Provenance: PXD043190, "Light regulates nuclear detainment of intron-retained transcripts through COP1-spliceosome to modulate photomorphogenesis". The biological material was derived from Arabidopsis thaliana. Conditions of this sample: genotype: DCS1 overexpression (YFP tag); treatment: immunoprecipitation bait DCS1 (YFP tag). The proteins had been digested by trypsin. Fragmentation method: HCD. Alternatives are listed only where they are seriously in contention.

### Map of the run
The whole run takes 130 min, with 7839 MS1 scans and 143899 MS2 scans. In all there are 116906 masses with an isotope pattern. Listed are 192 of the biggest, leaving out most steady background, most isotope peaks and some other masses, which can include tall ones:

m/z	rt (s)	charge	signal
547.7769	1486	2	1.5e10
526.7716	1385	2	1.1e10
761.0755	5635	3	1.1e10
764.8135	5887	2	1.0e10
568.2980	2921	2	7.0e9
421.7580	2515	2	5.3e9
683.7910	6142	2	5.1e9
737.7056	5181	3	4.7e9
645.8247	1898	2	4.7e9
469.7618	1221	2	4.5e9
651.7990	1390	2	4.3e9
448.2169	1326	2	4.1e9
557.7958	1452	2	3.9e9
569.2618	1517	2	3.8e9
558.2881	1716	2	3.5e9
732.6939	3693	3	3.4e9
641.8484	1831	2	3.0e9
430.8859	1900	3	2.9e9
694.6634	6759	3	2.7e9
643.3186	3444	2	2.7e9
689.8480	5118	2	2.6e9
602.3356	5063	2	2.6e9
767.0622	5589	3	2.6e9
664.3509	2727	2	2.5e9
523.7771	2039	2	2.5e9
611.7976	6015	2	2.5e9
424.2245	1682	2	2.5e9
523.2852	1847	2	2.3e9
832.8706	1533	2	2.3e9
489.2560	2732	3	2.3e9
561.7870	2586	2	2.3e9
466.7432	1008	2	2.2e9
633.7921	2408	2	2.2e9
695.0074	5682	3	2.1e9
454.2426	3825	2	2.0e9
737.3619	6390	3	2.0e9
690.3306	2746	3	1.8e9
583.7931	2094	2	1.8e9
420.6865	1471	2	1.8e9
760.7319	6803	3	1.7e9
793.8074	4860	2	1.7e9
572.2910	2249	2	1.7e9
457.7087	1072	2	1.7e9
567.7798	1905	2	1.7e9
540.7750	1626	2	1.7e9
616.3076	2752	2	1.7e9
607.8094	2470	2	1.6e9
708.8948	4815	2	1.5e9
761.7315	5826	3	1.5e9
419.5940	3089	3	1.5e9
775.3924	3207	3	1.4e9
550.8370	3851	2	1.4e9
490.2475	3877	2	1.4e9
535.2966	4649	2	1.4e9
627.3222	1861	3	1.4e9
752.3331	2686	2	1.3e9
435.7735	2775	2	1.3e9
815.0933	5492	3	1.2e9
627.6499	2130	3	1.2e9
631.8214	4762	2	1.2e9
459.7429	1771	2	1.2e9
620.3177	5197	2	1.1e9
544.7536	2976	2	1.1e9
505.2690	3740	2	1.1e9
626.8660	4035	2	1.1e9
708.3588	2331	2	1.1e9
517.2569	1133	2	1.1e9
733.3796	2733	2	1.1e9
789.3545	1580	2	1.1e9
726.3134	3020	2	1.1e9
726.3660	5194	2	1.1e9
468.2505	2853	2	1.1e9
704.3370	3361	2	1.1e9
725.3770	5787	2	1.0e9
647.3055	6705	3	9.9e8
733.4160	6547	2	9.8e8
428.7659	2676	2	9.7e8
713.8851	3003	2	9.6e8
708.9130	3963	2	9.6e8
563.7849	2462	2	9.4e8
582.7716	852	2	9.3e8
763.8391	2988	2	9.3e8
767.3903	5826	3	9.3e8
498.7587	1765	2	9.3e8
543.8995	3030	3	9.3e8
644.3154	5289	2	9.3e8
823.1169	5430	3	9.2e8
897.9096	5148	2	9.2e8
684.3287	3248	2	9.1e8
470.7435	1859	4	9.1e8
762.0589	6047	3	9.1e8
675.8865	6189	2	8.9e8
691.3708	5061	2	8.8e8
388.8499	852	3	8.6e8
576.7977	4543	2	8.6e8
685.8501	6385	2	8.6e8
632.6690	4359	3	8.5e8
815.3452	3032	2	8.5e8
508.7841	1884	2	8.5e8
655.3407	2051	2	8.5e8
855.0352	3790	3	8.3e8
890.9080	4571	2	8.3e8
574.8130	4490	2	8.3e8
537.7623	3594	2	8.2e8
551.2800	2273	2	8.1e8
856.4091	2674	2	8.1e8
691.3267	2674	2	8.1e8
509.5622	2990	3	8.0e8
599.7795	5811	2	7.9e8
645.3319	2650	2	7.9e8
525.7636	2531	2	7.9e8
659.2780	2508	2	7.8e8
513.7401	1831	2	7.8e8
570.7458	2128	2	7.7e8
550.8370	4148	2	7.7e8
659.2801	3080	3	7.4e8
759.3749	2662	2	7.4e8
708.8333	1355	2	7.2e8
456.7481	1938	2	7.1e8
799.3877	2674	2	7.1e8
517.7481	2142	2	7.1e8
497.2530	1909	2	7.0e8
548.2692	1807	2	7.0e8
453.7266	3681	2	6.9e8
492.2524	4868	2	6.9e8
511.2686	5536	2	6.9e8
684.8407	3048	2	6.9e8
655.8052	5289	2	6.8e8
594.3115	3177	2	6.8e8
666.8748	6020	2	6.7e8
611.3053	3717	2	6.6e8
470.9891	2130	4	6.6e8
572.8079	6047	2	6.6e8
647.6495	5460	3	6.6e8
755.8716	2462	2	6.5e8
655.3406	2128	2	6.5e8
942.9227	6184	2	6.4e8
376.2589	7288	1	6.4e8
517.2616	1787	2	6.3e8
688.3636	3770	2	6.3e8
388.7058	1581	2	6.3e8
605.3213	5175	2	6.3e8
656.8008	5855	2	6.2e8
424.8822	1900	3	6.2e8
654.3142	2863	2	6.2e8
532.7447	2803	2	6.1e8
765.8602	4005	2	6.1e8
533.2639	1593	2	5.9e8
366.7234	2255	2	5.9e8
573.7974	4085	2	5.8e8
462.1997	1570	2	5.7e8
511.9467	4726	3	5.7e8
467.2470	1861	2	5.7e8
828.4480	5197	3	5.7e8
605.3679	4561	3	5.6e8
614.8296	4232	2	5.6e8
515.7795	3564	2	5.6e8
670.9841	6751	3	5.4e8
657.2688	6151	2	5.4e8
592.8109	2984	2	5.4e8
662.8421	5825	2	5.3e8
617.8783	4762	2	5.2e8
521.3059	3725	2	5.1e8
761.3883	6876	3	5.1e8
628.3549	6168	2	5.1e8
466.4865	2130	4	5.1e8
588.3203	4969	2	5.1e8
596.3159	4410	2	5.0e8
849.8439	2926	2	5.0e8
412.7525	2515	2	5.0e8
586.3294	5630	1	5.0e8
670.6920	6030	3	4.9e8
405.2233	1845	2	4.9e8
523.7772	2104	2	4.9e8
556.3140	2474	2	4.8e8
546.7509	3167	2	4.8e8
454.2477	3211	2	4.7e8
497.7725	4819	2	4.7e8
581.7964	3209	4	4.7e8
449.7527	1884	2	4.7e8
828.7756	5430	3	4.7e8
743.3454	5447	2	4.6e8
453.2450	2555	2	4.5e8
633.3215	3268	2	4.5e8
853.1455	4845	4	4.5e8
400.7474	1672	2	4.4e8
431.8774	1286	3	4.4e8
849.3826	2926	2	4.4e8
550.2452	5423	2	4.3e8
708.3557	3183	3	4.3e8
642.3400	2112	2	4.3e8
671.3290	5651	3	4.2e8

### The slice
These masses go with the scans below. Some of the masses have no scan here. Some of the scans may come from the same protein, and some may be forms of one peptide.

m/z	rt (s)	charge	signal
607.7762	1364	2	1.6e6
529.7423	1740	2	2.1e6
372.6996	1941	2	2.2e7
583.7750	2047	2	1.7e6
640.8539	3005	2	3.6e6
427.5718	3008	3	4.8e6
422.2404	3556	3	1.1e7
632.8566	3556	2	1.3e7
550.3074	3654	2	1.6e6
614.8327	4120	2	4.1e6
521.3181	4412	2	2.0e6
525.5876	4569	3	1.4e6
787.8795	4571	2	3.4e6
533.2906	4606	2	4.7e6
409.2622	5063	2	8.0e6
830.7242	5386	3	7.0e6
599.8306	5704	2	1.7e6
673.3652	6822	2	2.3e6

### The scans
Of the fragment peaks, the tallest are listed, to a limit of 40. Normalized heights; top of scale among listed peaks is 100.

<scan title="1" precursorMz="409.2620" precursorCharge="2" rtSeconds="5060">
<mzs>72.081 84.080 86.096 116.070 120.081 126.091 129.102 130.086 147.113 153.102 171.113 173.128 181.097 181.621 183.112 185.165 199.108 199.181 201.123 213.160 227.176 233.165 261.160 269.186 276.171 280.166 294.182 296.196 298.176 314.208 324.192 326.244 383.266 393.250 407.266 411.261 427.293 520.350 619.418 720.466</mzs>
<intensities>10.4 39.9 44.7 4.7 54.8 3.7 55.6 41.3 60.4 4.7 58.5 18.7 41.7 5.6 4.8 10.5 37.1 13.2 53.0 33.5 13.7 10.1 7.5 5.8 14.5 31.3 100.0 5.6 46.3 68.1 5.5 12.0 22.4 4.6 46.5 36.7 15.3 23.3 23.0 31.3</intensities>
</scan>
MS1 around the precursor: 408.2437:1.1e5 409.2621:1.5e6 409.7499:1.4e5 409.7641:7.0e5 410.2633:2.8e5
Identified fragments:
y2 294.182
int TVI 314.208
y1 147.113
a2 171.113
y1-H2O 129.102
immonium F 120.081
int TV 201.123
y3 407.266
b3 298.176
immonium L/I 86.096
b2-H2O 181.097
y1-NH3 130.086
immonium K-NH3 84.080
b2 199.108
b4 411.261
int VI 213.160
b3-H2O 280.166
y6 720.466
y4 520.350
y5 619.418
a4 383.266
int TV-CO 173.128
int TVII 427.293
y2-H2O 276.171
int II 227.176
int II-CO 199.181
int VII 326.244
int VI-CO 185.165
immonium V 72.081
int IF-CO 233.165
int IF 261.160
int TVI-H2O 296.196
int TV-H2O 183.112
b4-H2O 393.250
Interpretation: PTVIIFK
Estimated confidence: 99%
Also possible: none
Source protein: Thioredoxin M4, chloroplastic (At3g15360, Q9SEU6)

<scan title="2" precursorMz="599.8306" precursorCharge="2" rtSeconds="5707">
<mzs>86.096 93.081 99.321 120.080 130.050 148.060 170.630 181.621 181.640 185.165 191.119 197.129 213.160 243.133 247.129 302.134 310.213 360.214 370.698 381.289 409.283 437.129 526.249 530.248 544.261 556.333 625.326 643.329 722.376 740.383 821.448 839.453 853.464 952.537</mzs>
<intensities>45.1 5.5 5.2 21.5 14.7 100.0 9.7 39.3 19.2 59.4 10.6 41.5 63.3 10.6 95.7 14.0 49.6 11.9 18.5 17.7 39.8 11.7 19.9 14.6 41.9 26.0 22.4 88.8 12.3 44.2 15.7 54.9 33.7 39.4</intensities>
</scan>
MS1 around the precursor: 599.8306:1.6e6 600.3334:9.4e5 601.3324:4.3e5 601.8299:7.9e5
Identified fragments:
y1 148.060
y2 247.129
b6 643.329
b2 213.160
a2 185.165
b8 839.453
int PVL 310.213
immonium L/I 86.096
b7 740.383
b5 544.261
int VP 197.129
int VPVL 409.283
b9 952.537
y5 556.333
b6-H2O 625.326
b5-H2O 526.249
b8-H2O 821.448
y1-H2O 130.050
int SDV 302.134
b7-H2O 722.376
y3 360.214
int LE 243.133
Interpretation: VLESDVPVLVE
Estimated confidence: 99%
Also possible: none
Source protein: Thioredoxin M4, chloroplastic (At3g15360, Q9SEU6)

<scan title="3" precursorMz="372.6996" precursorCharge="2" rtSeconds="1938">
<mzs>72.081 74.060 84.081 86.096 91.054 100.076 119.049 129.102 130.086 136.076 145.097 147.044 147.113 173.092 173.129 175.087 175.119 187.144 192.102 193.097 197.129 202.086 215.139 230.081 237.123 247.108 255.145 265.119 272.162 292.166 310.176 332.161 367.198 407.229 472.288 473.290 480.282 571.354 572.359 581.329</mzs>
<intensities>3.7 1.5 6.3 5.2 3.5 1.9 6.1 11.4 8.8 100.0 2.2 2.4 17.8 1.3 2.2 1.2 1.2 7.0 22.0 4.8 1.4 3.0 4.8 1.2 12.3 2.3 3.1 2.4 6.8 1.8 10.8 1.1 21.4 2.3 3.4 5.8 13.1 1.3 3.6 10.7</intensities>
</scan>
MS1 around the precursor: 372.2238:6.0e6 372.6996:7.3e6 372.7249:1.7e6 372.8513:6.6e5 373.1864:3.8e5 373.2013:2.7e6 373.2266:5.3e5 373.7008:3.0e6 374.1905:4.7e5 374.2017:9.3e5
Identified fragments: none made
Interpretation: unidentified

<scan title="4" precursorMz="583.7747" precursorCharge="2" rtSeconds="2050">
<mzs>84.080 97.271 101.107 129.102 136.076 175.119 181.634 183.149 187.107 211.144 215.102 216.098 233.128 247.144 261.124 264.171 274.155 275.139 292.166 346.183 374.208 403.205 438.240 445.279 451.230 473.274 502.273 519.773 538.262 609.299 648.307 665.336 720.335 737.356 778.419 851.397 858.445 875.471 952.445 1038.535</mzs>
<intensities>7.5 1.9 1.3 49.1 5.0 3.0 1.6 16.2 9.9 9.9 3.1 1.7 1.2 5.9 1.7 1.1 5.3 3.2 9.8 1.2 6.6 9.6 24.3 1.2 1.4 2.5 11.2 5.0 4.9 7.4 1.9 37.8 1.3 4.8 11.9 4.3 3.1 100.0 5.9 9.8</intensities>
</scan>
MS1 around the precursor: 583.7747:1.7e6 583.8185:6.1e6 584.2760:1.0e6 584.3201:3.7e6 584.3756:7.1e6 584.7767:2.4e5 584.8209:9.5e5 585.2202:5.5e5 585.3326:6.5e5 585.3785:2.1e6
Identified fragments:
a2 187.107
y5 609.299
y8 952.445
y4 538.262
y6 737.356
y7 851.397
b2 215.102
y1 175.119
y3 451.230
y6-NH3 720.335
Interpretation: DVTNQASFER
Estimated confidence: 90%
Also possible: none
Source protein: Ras-related protein RABF2b (RABF2B, Q9SN68)

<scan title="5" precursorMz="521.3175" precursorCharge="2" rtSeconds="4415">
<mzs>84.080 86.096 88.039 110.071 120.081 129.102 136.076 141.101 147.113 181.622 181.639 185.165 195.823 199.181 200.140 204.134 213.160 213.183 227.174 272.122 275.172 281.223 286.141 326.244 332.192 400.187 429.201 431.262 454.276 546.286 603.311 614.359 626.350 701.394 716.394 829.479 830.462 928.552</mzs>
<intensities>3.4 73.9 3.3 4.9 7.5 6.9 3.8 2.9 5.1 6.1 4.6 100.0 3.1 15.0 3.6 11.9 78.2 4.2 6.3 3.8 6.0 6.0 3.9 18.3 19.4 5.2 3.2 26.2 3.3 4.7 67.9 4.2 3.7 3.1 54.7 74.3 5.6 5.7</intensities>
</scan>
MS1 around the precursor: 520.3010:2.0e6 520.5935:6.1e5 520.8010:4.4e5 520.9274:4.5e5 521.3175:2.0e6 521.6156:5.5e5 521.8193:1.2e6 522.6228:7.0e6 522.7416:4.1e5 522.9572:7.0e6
Identified fragments:
a2 185.165
b2 213.160
y9 829.479
immonium L/I 86.096
y7 603.311
y8 716.394
y5 431.262
y4 332.192
b3 326.244
int LL-CO 199.181
y2 204.134
y1-H2O 129.102
int LL 227.174
y3 275.172
y10 928.552
y1 147.113
y6 546.286
int LGD 286.141
int GDV 272.122
immonium K-NH3 84.080
immonium D 88.039
Interpretation: LVLLGDVGAGK
Estimated confidence: 99%
Also possible: none
Source protein: Ras-related protein RABF2b (RABF2B, Q9SN68) (or a close relative)

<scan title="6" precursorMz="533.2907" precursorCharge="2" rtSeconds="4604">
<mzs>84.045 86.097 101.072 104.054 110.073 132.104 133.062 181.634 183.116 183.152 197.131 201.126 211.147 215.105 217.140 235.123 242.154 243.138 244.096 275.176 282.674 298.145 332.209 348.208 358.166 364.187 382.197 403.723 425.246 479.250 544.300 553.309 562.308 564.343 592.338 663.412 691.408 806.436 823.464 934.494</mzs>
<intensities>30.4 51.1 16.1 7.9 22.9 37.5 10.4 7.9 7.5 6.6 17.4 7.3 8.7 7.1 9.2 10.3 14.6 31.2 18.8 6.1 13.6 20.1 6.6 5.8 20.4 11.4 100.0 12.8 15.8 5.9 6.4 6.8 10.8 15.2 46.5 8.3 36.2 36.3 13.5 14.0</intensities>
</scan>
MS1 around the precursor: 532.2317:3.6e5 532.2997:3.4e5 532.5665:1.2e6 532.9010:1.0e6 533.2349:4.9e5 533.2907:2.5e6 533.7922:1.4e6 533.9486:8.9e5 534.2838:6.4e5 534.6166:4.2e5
Identified fragments:
b3 382.197
immonium L/I 86.097
b5 592.338
y1 132.104
b7 806.436
b6 691.408
y2-NH3 243.138
immonium Q-NH3 84.045
immonium H 110.073
y3-NH3 358.166
int DQ 244.096
immonium Q 101.072
int PIVD 425.246
a5 564.343
y2-H2O 242.154
b8 934.494
b7(2+) 403.723
b3-H2O 364.187
int HP 235.123
a2 217.140
int PI 211.147
a6 663.412
immonium M 104.054
int VD 215.105
int PIVDQ 553.309
int PI-CO 183.152
b4 479.250
int IHP 348.208
Interpretation: MIHPIVDQL
Estimated confidence: 99%
Also possible: none
Source protein: Thioredoxin M4, chloroplastic (At3g15360, Q9SEU6)

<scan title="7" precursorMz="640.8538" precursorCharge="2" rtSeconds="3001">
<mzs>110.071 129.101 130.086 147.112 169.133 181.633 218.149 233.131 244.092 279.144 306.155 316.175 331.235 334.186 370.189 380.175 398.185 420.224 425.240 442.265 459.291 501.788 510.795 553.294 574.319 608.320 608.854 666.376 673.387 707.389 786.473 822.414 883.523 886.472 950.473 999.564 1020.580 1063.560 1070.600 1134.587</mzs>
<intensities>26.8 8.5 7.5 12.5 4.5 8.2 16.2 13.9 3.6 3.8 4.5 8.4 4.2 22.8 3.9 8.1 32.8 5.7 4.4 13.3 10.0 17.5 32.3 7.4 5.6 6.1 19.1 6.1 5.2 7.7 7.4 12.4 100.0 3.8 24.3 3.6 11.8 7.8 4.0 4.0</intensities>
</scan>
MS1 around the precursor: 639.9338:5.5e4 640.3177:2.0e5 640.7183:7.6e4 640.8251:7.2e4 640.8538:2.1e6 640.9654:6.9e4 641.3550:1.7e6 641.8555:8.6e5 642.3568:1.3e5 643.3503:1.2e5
Identified fragments:
y8 883.523
b3 398.185
y9(2+) 510.795
immonium H 110.071
b8 950.473
b3-CH4SO 334.186
parent-CH4SO(2+) 608.854
y9-H2O(2+) 501.788
y2 218.149
a2 233.131
y8(2+) 442.265
y1 147.112
b7 822.414
y9 1020.580
y4 459.291
y1-H2O 129.101
b3-H2O 380.175
b9 1063.560
b6 707.389
y1-NH3 130.086
int PIVDQ 553.294
y7 786.473
b5 608.320
int PIVDQL 666.376
y5 574.319
y6 673.387
int PIVD 425.240
y3 331.235
b10-CH4SO 1070.600
b10 1134.587
a3 370.189
b8-CH4SO 886.472
b9-CH4SO 999.564
int DQ 244.092
Interpretation: M(+15.99)IHPIVDQLAK
Estimated confidence: 99%
Also possible: none
Source protein: Thioredoxin M4, chloroplastic (At3g15360, Q9SEU6)

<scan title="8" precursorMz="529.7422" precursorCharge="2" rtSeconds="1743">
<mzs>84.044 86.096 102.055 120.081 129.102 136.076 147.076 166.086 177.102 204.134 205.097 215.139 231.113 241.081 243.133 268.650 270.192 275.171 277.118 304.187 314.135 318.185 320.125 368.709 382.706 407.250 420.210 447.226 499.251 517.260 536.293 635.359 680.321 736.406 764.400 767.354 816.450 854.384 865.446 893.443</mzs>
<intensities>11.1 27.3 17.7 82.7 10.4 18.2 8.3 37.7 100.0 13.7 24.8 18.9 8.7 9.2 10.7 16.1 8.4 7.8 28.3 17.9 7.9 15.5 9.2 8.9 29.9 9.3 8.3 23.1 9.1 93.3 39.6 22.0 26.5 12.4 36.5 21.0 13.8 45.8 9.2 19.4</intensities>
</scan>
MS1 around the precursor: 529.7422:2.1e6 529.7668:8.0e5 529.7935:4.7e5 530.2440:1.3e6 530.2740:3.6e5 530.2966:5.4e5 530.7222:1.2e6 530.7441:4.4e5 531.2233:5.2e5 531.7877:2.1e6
Identified fragments:
a2 177.102
y5 517.260
immonium F 120.081
y8 854.384
y6 680.321
b2 205.097
y7 767.354
immonium Y 136.076
immonium E 102.055
y2 204.134
immonium E-H2O 84.044
y1-H2O 129.102
y5-H2O 499.251
y4 420.210
int PSE 314.135
Interpretation: GFSSYPSEGK
Estimated confidence: 99%
Also possible: none
Source protein: K Homology domain-containing protein (C24_LOCUS8841, A0A5S9X187)

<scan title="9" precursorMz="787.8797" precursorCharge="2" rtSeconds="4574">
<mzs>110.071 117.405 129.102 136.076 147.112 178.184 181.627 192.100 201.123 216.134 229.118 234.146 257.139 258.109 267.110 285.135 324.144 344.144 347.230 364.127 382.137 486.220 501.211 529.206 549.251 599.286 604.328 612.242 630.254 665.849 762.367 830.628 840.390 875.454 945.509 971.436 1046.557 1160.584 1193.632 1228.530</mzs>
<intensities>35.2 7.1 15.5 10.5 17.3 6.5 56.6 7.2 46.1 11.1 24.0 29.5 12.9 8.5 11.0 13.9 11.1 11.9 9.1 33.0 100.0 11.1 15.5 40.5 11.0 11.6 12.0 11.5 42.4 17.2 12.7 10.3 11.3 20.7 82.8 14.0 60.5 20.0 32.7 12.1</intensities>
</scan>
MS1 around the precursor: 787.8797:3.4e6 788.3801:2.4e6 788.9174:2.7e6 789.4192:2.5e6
Identified fragments:
b3 382.137
y8 945.509
y9 1046.557
int IS 201.123
b5 630.254
b4 529.206
immonium H 110.071
b3-H2O 364.127
y10 1193.632
y2 234.146
y1 147.112
y11(2+) 665.849
a4 501.211
y1-H2O 129.102
b8 971.436
int HF 285.135
int HF-CO 257.139
b10 1228.530
y5 604.328
int PLMEQ 599.286
b5-H2O 612.242
b7 840.390
y2-H2O 216.134
b8(2+) 486.220
int EH 267.110
y3 347.230
int EQ 258.109
Interpretation: DEHFTPLMEQISK
Estimated confidence: 99%
Also possible: none
Source protein: Transmembrane emp24 domain-containing protein p24beta2 (At3g07680, Q9S7M9)

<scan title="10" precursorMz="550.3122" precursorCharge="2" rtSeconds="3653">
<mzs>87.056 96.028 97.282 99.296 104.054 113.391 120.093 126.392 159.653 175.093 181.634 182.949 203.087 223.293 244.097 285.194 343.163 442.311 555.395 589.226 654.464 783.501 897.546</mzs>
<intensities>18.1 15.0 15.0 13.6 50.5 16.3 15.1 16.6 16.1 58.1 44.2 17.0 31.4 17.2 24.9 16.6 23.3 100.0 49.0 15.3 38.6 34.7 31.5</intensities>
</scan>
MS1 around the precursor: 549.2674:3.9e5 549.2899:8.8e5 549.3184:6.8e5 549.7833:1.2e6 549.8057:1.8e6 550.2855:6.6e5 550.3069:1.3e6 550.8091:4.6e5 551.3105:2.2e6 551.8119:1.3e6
Identified fragments:
y4 442.311
a2 175.093
immonium M 104.054
y5 555.395
y6 654.464
y7 783.501
y8 897.546
b2 203.087
int NE 244.097
int NEV 343.163
immonium N 87.056
Interpretation: MANEVLPVVK
Estimated confidence: 99%
Also possible: none
Source protein: AT5G66420 protein (At5g66420, Q9FJZ7)

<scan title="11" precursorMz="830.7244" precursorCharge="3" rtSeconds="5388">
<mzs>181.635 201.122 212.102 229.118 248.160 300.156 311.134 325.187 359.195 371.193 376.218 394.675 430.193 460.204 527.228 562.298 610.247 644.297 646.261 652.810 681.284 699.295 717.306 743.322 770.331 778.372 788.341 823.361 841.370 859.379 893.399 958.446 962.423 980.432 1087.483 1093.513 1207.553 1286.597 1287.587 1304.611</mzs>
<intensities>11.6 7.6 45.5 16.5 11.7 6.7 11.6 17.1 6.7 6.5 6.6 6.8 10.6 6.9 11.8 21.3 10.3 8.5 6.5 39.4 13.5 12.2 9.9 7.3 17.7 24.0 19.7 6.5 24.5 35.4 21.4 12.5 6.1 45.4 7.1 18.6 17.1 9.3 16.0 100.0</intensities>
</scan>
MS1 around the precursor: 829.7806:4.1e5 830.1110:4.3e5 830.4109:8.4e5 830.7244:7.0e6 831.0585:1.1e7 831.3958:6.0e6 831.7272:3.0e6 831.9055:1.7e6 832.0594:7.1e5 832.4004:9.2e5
Identified fragments:
y11 1304.611
int PN 212.102
y8 980.432
y11(2+) 652.810
b9 859.379
b9-H2O 841.370
y6 778.372
y7 893.399
y4 562.298
b8 788.341
y9 1093.513
b8-H2O 770.331
y10 1207.553
int PNL 325.187
int VE 229.118
y11-NH3 1287.587
b10 958.446
b7-H2O 699.295
y2 248.160
b3-H2O 311.134
int NLSD 430.193
b7 717.306
y11-H2O 1286.597
y11-NH3(2+) 644.297
int LS 201.122
b11 1087.483
int AVE 300.156
y3-NH3 359.195
y3 376.218
int AAVE 371.193
b6 646.261
y8-H2O 962.423
Interpretation: EAQDTTAAAVEVPNLSDSEWQTK
Estimated confidence: 99%
Also possible: none
Source protein: Thioredoxin M4, chloroplastic (At3g15360, Q9SEU6)

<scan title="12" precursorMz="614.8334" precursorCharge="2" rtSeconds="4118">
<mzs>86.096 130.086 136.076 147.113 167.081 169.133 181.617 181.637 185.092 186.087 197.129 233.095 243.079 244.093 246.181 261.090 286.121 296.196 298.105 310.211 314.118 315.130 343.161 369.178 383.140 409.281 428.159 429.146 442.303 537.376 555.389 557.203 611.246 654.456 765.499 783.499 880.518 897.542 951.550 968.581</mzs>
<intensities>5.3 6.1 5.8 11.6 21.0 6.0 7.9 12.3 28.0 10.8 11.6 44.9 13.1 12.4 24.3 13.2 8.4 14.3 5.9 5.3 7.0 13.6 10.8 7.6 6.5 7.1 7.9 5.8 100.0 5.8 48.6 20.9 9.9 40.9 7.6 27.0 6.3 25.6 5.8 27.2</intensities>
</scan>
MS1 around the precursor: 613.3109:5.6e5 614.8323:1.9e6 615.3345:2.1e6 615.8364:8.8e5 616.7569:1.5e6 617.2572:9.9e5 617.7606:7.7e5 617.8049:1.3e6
Compared with scan 10, this peptide measures about 129.04 Da heavier. Recurring here: scan 10's y4, y5, y6, y7 and y8.
Identified fragments:
y4 442.303
y5 555.389
a2 233.095
y6 654.456
y9 968.581
y7 783.499
y8 897.542
y2 246.181
b5-H2O 557.203
int PVV 296.196
int ANE 315.130
b2 261.090
b2-H2O 243.079
int NE 244.093
y1 147.113
int PV 197.129
int AN 186.087
int NEV 343.161
b4-H2O 428.159
int VLPV 409.281
b3-H2O 314.118
y8-NH3 880.518
y1-NH3 130.086
int PV-CO 169.133
b4-NH3 429.146
y9-NH3 951.550
immonium L/I 86.096
int VLP 310.211
Interpretation: EMANEVLPVVK
Estimated confidence: 99%
Also possible: none
Source protein: AT5G66420 protein (At5g66420, Q9FJZ7)

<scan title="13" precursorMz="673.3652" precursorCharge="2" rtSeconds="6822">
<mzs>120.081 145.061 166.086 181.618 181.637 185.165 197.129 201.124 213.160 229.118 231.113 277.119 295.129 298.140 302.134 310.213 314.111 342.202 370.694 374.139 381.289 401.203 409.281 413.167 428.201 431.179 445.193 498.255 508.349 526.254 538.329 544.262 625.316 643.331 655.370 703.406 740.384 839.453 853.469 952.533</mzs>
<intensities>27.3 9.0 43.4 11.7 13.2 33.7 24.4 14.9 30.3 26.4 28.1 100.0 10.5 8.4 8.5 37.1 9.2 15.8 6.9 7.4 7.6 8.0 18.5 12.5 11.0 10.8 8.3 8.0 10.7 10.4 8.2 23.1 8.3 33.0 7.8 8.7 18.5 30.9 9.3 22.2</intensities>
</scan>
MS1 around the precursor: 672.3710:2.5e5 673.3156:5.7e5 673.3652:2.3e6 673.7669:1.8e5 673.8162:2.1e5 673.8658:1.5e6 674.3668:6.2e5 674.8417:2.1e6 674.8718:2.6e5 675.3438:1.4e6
Against scan 2, this peptide measures about 147.07 Da heavier. Shared peaks include scan 2's b2, b5, b6, b7, b8 and b9. Moved by the same mass: scan 2's y1 to 295.129 (y2 here), y5 to 703.406 (y6 here).
Identified fragments:
y2-H2O 277.119
y1 166.086
int PVL 310.213
a2 185.165
b6 643.331
b8 839.453
b2 213.160
immonium F 120.081
int VE 229.118
int VP 197.129
b5 544.262
b9 952.533
b7 740.384
int VPVL 409.281
b3 342.202
int VE-CO 201.124
int ESDV 431.179
y2 295.129
b5-H2O 526.254
y6 703.406
int SDV 302.134
int LESD 445.193
b6-H2O 625.316
Interpretation: VLESDVPVLVEF
Estimated confidence: 99%
Also possible: none
Source protein: Thioredoxin M4, chloroplastic (At3g15360, Q9SEU6)

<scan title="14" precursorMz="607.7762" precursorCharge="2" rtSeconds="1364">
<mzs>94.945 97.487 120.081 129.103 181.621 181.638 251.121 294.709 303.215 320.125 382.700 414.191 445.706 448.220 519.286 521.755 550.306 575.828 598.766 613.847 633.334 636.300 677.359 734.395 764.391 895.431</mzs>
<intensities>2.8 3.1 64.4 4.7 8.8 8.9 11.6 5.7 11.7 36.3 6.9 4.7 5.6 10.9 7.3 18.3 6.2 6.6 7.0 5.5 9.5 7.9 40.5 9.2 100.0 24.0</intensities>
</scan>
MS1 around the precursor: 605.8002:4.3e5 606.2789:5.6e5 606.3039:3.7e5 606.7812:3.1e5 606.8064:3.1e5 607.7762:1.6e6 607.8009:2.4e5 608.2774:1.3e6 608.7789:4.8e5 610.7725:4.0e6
Identified fragments:
y7 764.391
immonium F 120.081
y6 677.359
b3 320.125
y8 895.431
y9(2+) 521.755
y2 303.215
y8(2+) 448.220
y4 519.286
y7(2+) 382.700
y1-H2O 129.103
Interpretation: GDFMSGTTDRK
Estimated confidence: 99%
Also possible: none
Source protein: Protein BTR1 (BTR1, Q9LZ82)

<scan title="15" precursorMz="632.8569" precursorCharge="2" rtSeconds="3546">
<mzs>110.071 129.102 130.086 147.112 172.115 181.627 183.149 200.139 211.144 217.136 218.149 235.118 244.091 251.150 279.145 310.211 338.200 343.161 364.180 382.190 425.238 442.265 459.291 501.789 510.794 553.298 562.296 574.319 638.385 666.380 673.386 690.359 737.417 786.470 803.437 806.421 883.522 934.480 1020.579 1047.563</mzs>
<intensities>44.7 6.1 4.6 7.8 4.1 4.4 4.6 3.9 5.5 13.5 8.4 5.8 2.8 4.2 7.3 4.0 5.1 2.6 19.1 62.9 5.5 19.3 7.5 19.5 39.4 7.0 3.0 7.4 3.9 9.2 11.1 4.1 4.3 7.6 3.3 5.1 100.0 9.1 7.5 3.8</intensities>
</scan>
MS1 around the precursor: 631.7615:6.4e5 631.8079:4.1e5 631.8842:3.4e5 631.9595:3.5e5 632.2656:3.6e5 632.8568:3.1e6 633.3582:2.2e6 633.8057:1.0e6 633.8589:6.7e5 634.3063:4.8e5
Against scan 7, the neutral mass is about 15.99 Da lighter. The peaks in common include that scan's y4, y5, y6, y7, y8, y8(2+), y9 and y9(2+). Shifted by that mass: that scan's b3 to 382.190, b7 to 806.421, b8 to 934.480, b9 to 1047.563.
Identified fragments:
y8 883.522
b3 382.190
immonium H 110.071
y9(2+) 510.794
y9-H2O(2+) 501.789
y8(2+) 442.265
b3-H2O 364.180
a2 217.136
y6 673.386
int PIVDQL 666.380
b8 934.480
y2 218.149
y1 147.112
y7 786.470
y4 459.291
y9 1020.579
y5 574.319
int PIVDQ 553.298
y1-H2O 129.102
int HP 235.118
int PIVD 425.238
int PI 211.144
b7 806.421
int PI-CO 183.149
y1-NH3 130.086
int IH 251.150
int PIV 310.211
y2-H2O 200.139
b9 1047.563
int DQ 244.091
int VDQ 343.161
Interpretation: MIHPIVDQLAK
Estimated confidence: 99%
Also possible: none
Source protein: Thioredoxin M4, chloroplastic (At3g15360, Q9SEU6)

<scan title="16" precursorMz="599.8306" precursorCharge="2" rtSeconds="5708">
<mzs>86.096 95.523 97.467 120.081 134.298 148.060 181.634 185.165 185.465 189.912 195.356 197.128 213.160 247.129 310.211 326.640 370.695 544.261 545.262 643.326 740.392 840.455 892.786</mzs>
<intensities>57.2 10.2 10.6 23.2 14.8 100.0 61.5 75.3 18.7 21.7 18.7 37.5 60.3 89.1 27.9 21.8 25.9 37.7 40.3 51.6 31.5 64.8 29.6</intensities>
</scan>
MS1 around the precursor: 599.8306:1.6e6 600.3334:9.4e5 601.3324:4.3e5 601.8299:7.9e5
Same precursor as scan 2 and at about the same time. Recurring here: scan 2's b2, b5, b6, b7, y1 and y2.
Identified fragments:
y1 148.060
y2 247.129
a2 185.165
b2 213.160
immonium L/I 86.096
b6 643.326
b5 544.261
int VP 197.128
b7 740.392
int PVL 310.211
Interpretation: VLESDVPVLVE
Estimated confidence: 99%
Also possible: none
Source protein: Thioredoxin M4, chloroplastic (At3g15360, Q9SEU6)

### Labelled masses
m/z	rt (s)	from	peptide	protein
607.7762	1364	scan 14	GDFMSGTTDRK	BTR1
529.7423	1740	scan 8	GFSSYPSEGK	K Homology domain-containing protein (A0A5S9X187)
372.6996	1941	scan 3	unlabelled	-
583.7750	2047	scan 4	DVTNQASFER	RABF2B
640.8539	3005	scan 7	M(+15.99)IHPIVDQLAK	At3g15360
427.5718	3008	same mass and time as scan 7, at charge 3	M(+15.99)IHPIVDQLAK	At3g15360
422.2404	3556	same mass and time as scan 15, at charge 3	MIHPIVDQLAK	At3g15360
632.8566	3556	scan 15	MIHPIVDQLAK	At3g15360
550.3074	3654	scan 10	MANEVLPVVK	AT5G66420 protein (Q9FJZ7)
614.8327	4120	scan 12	EMANEVLPVVK	AT5G66420 protein (Q9FJZ7)
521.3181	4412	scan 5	LVLLGDVGAGK	RABF2B (or a close relative)
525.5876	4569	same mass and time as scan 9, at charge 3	DEHFTPLMEQISK	At3g07680
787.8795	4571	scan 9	DEHFTPLMEQISK	At3g07680
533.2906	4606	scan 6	MIHPIVDQL	At3g15360
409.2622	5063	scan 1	PTVIIFK	At3g15360
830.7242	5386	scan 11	EAQDTTAAAVEVPNLSDSEWQTK	At3g15360
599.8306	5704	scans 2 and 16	VLESDVPVLVE	At3g15360
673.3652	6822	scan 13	VLESDVPVLVEF	At3g15360

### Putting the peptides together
- Scans 1, 2, 6, 7, 11, 13, 15 and 16: 6 peptides of Thioredoxin M4, chloroplastic (At3g15360, Q9SEU6). These scans cover residues 77-111, 121-131 and 160-166 of its 193 residues.
- Scans 4 and 5: 2 peptides of Ras-related protein RABF2b (RABF2B, Q9SN68). These scans cover residues 13-23 and 91-100 of its 200 residues. 1 of the peptides could also come from a close relative.
- Scans 10 and 12: 2 peptides of AT5G66420 protein (At5g66420, Q9FJZ7). These scans cover residues 552-562 of its 754 residues.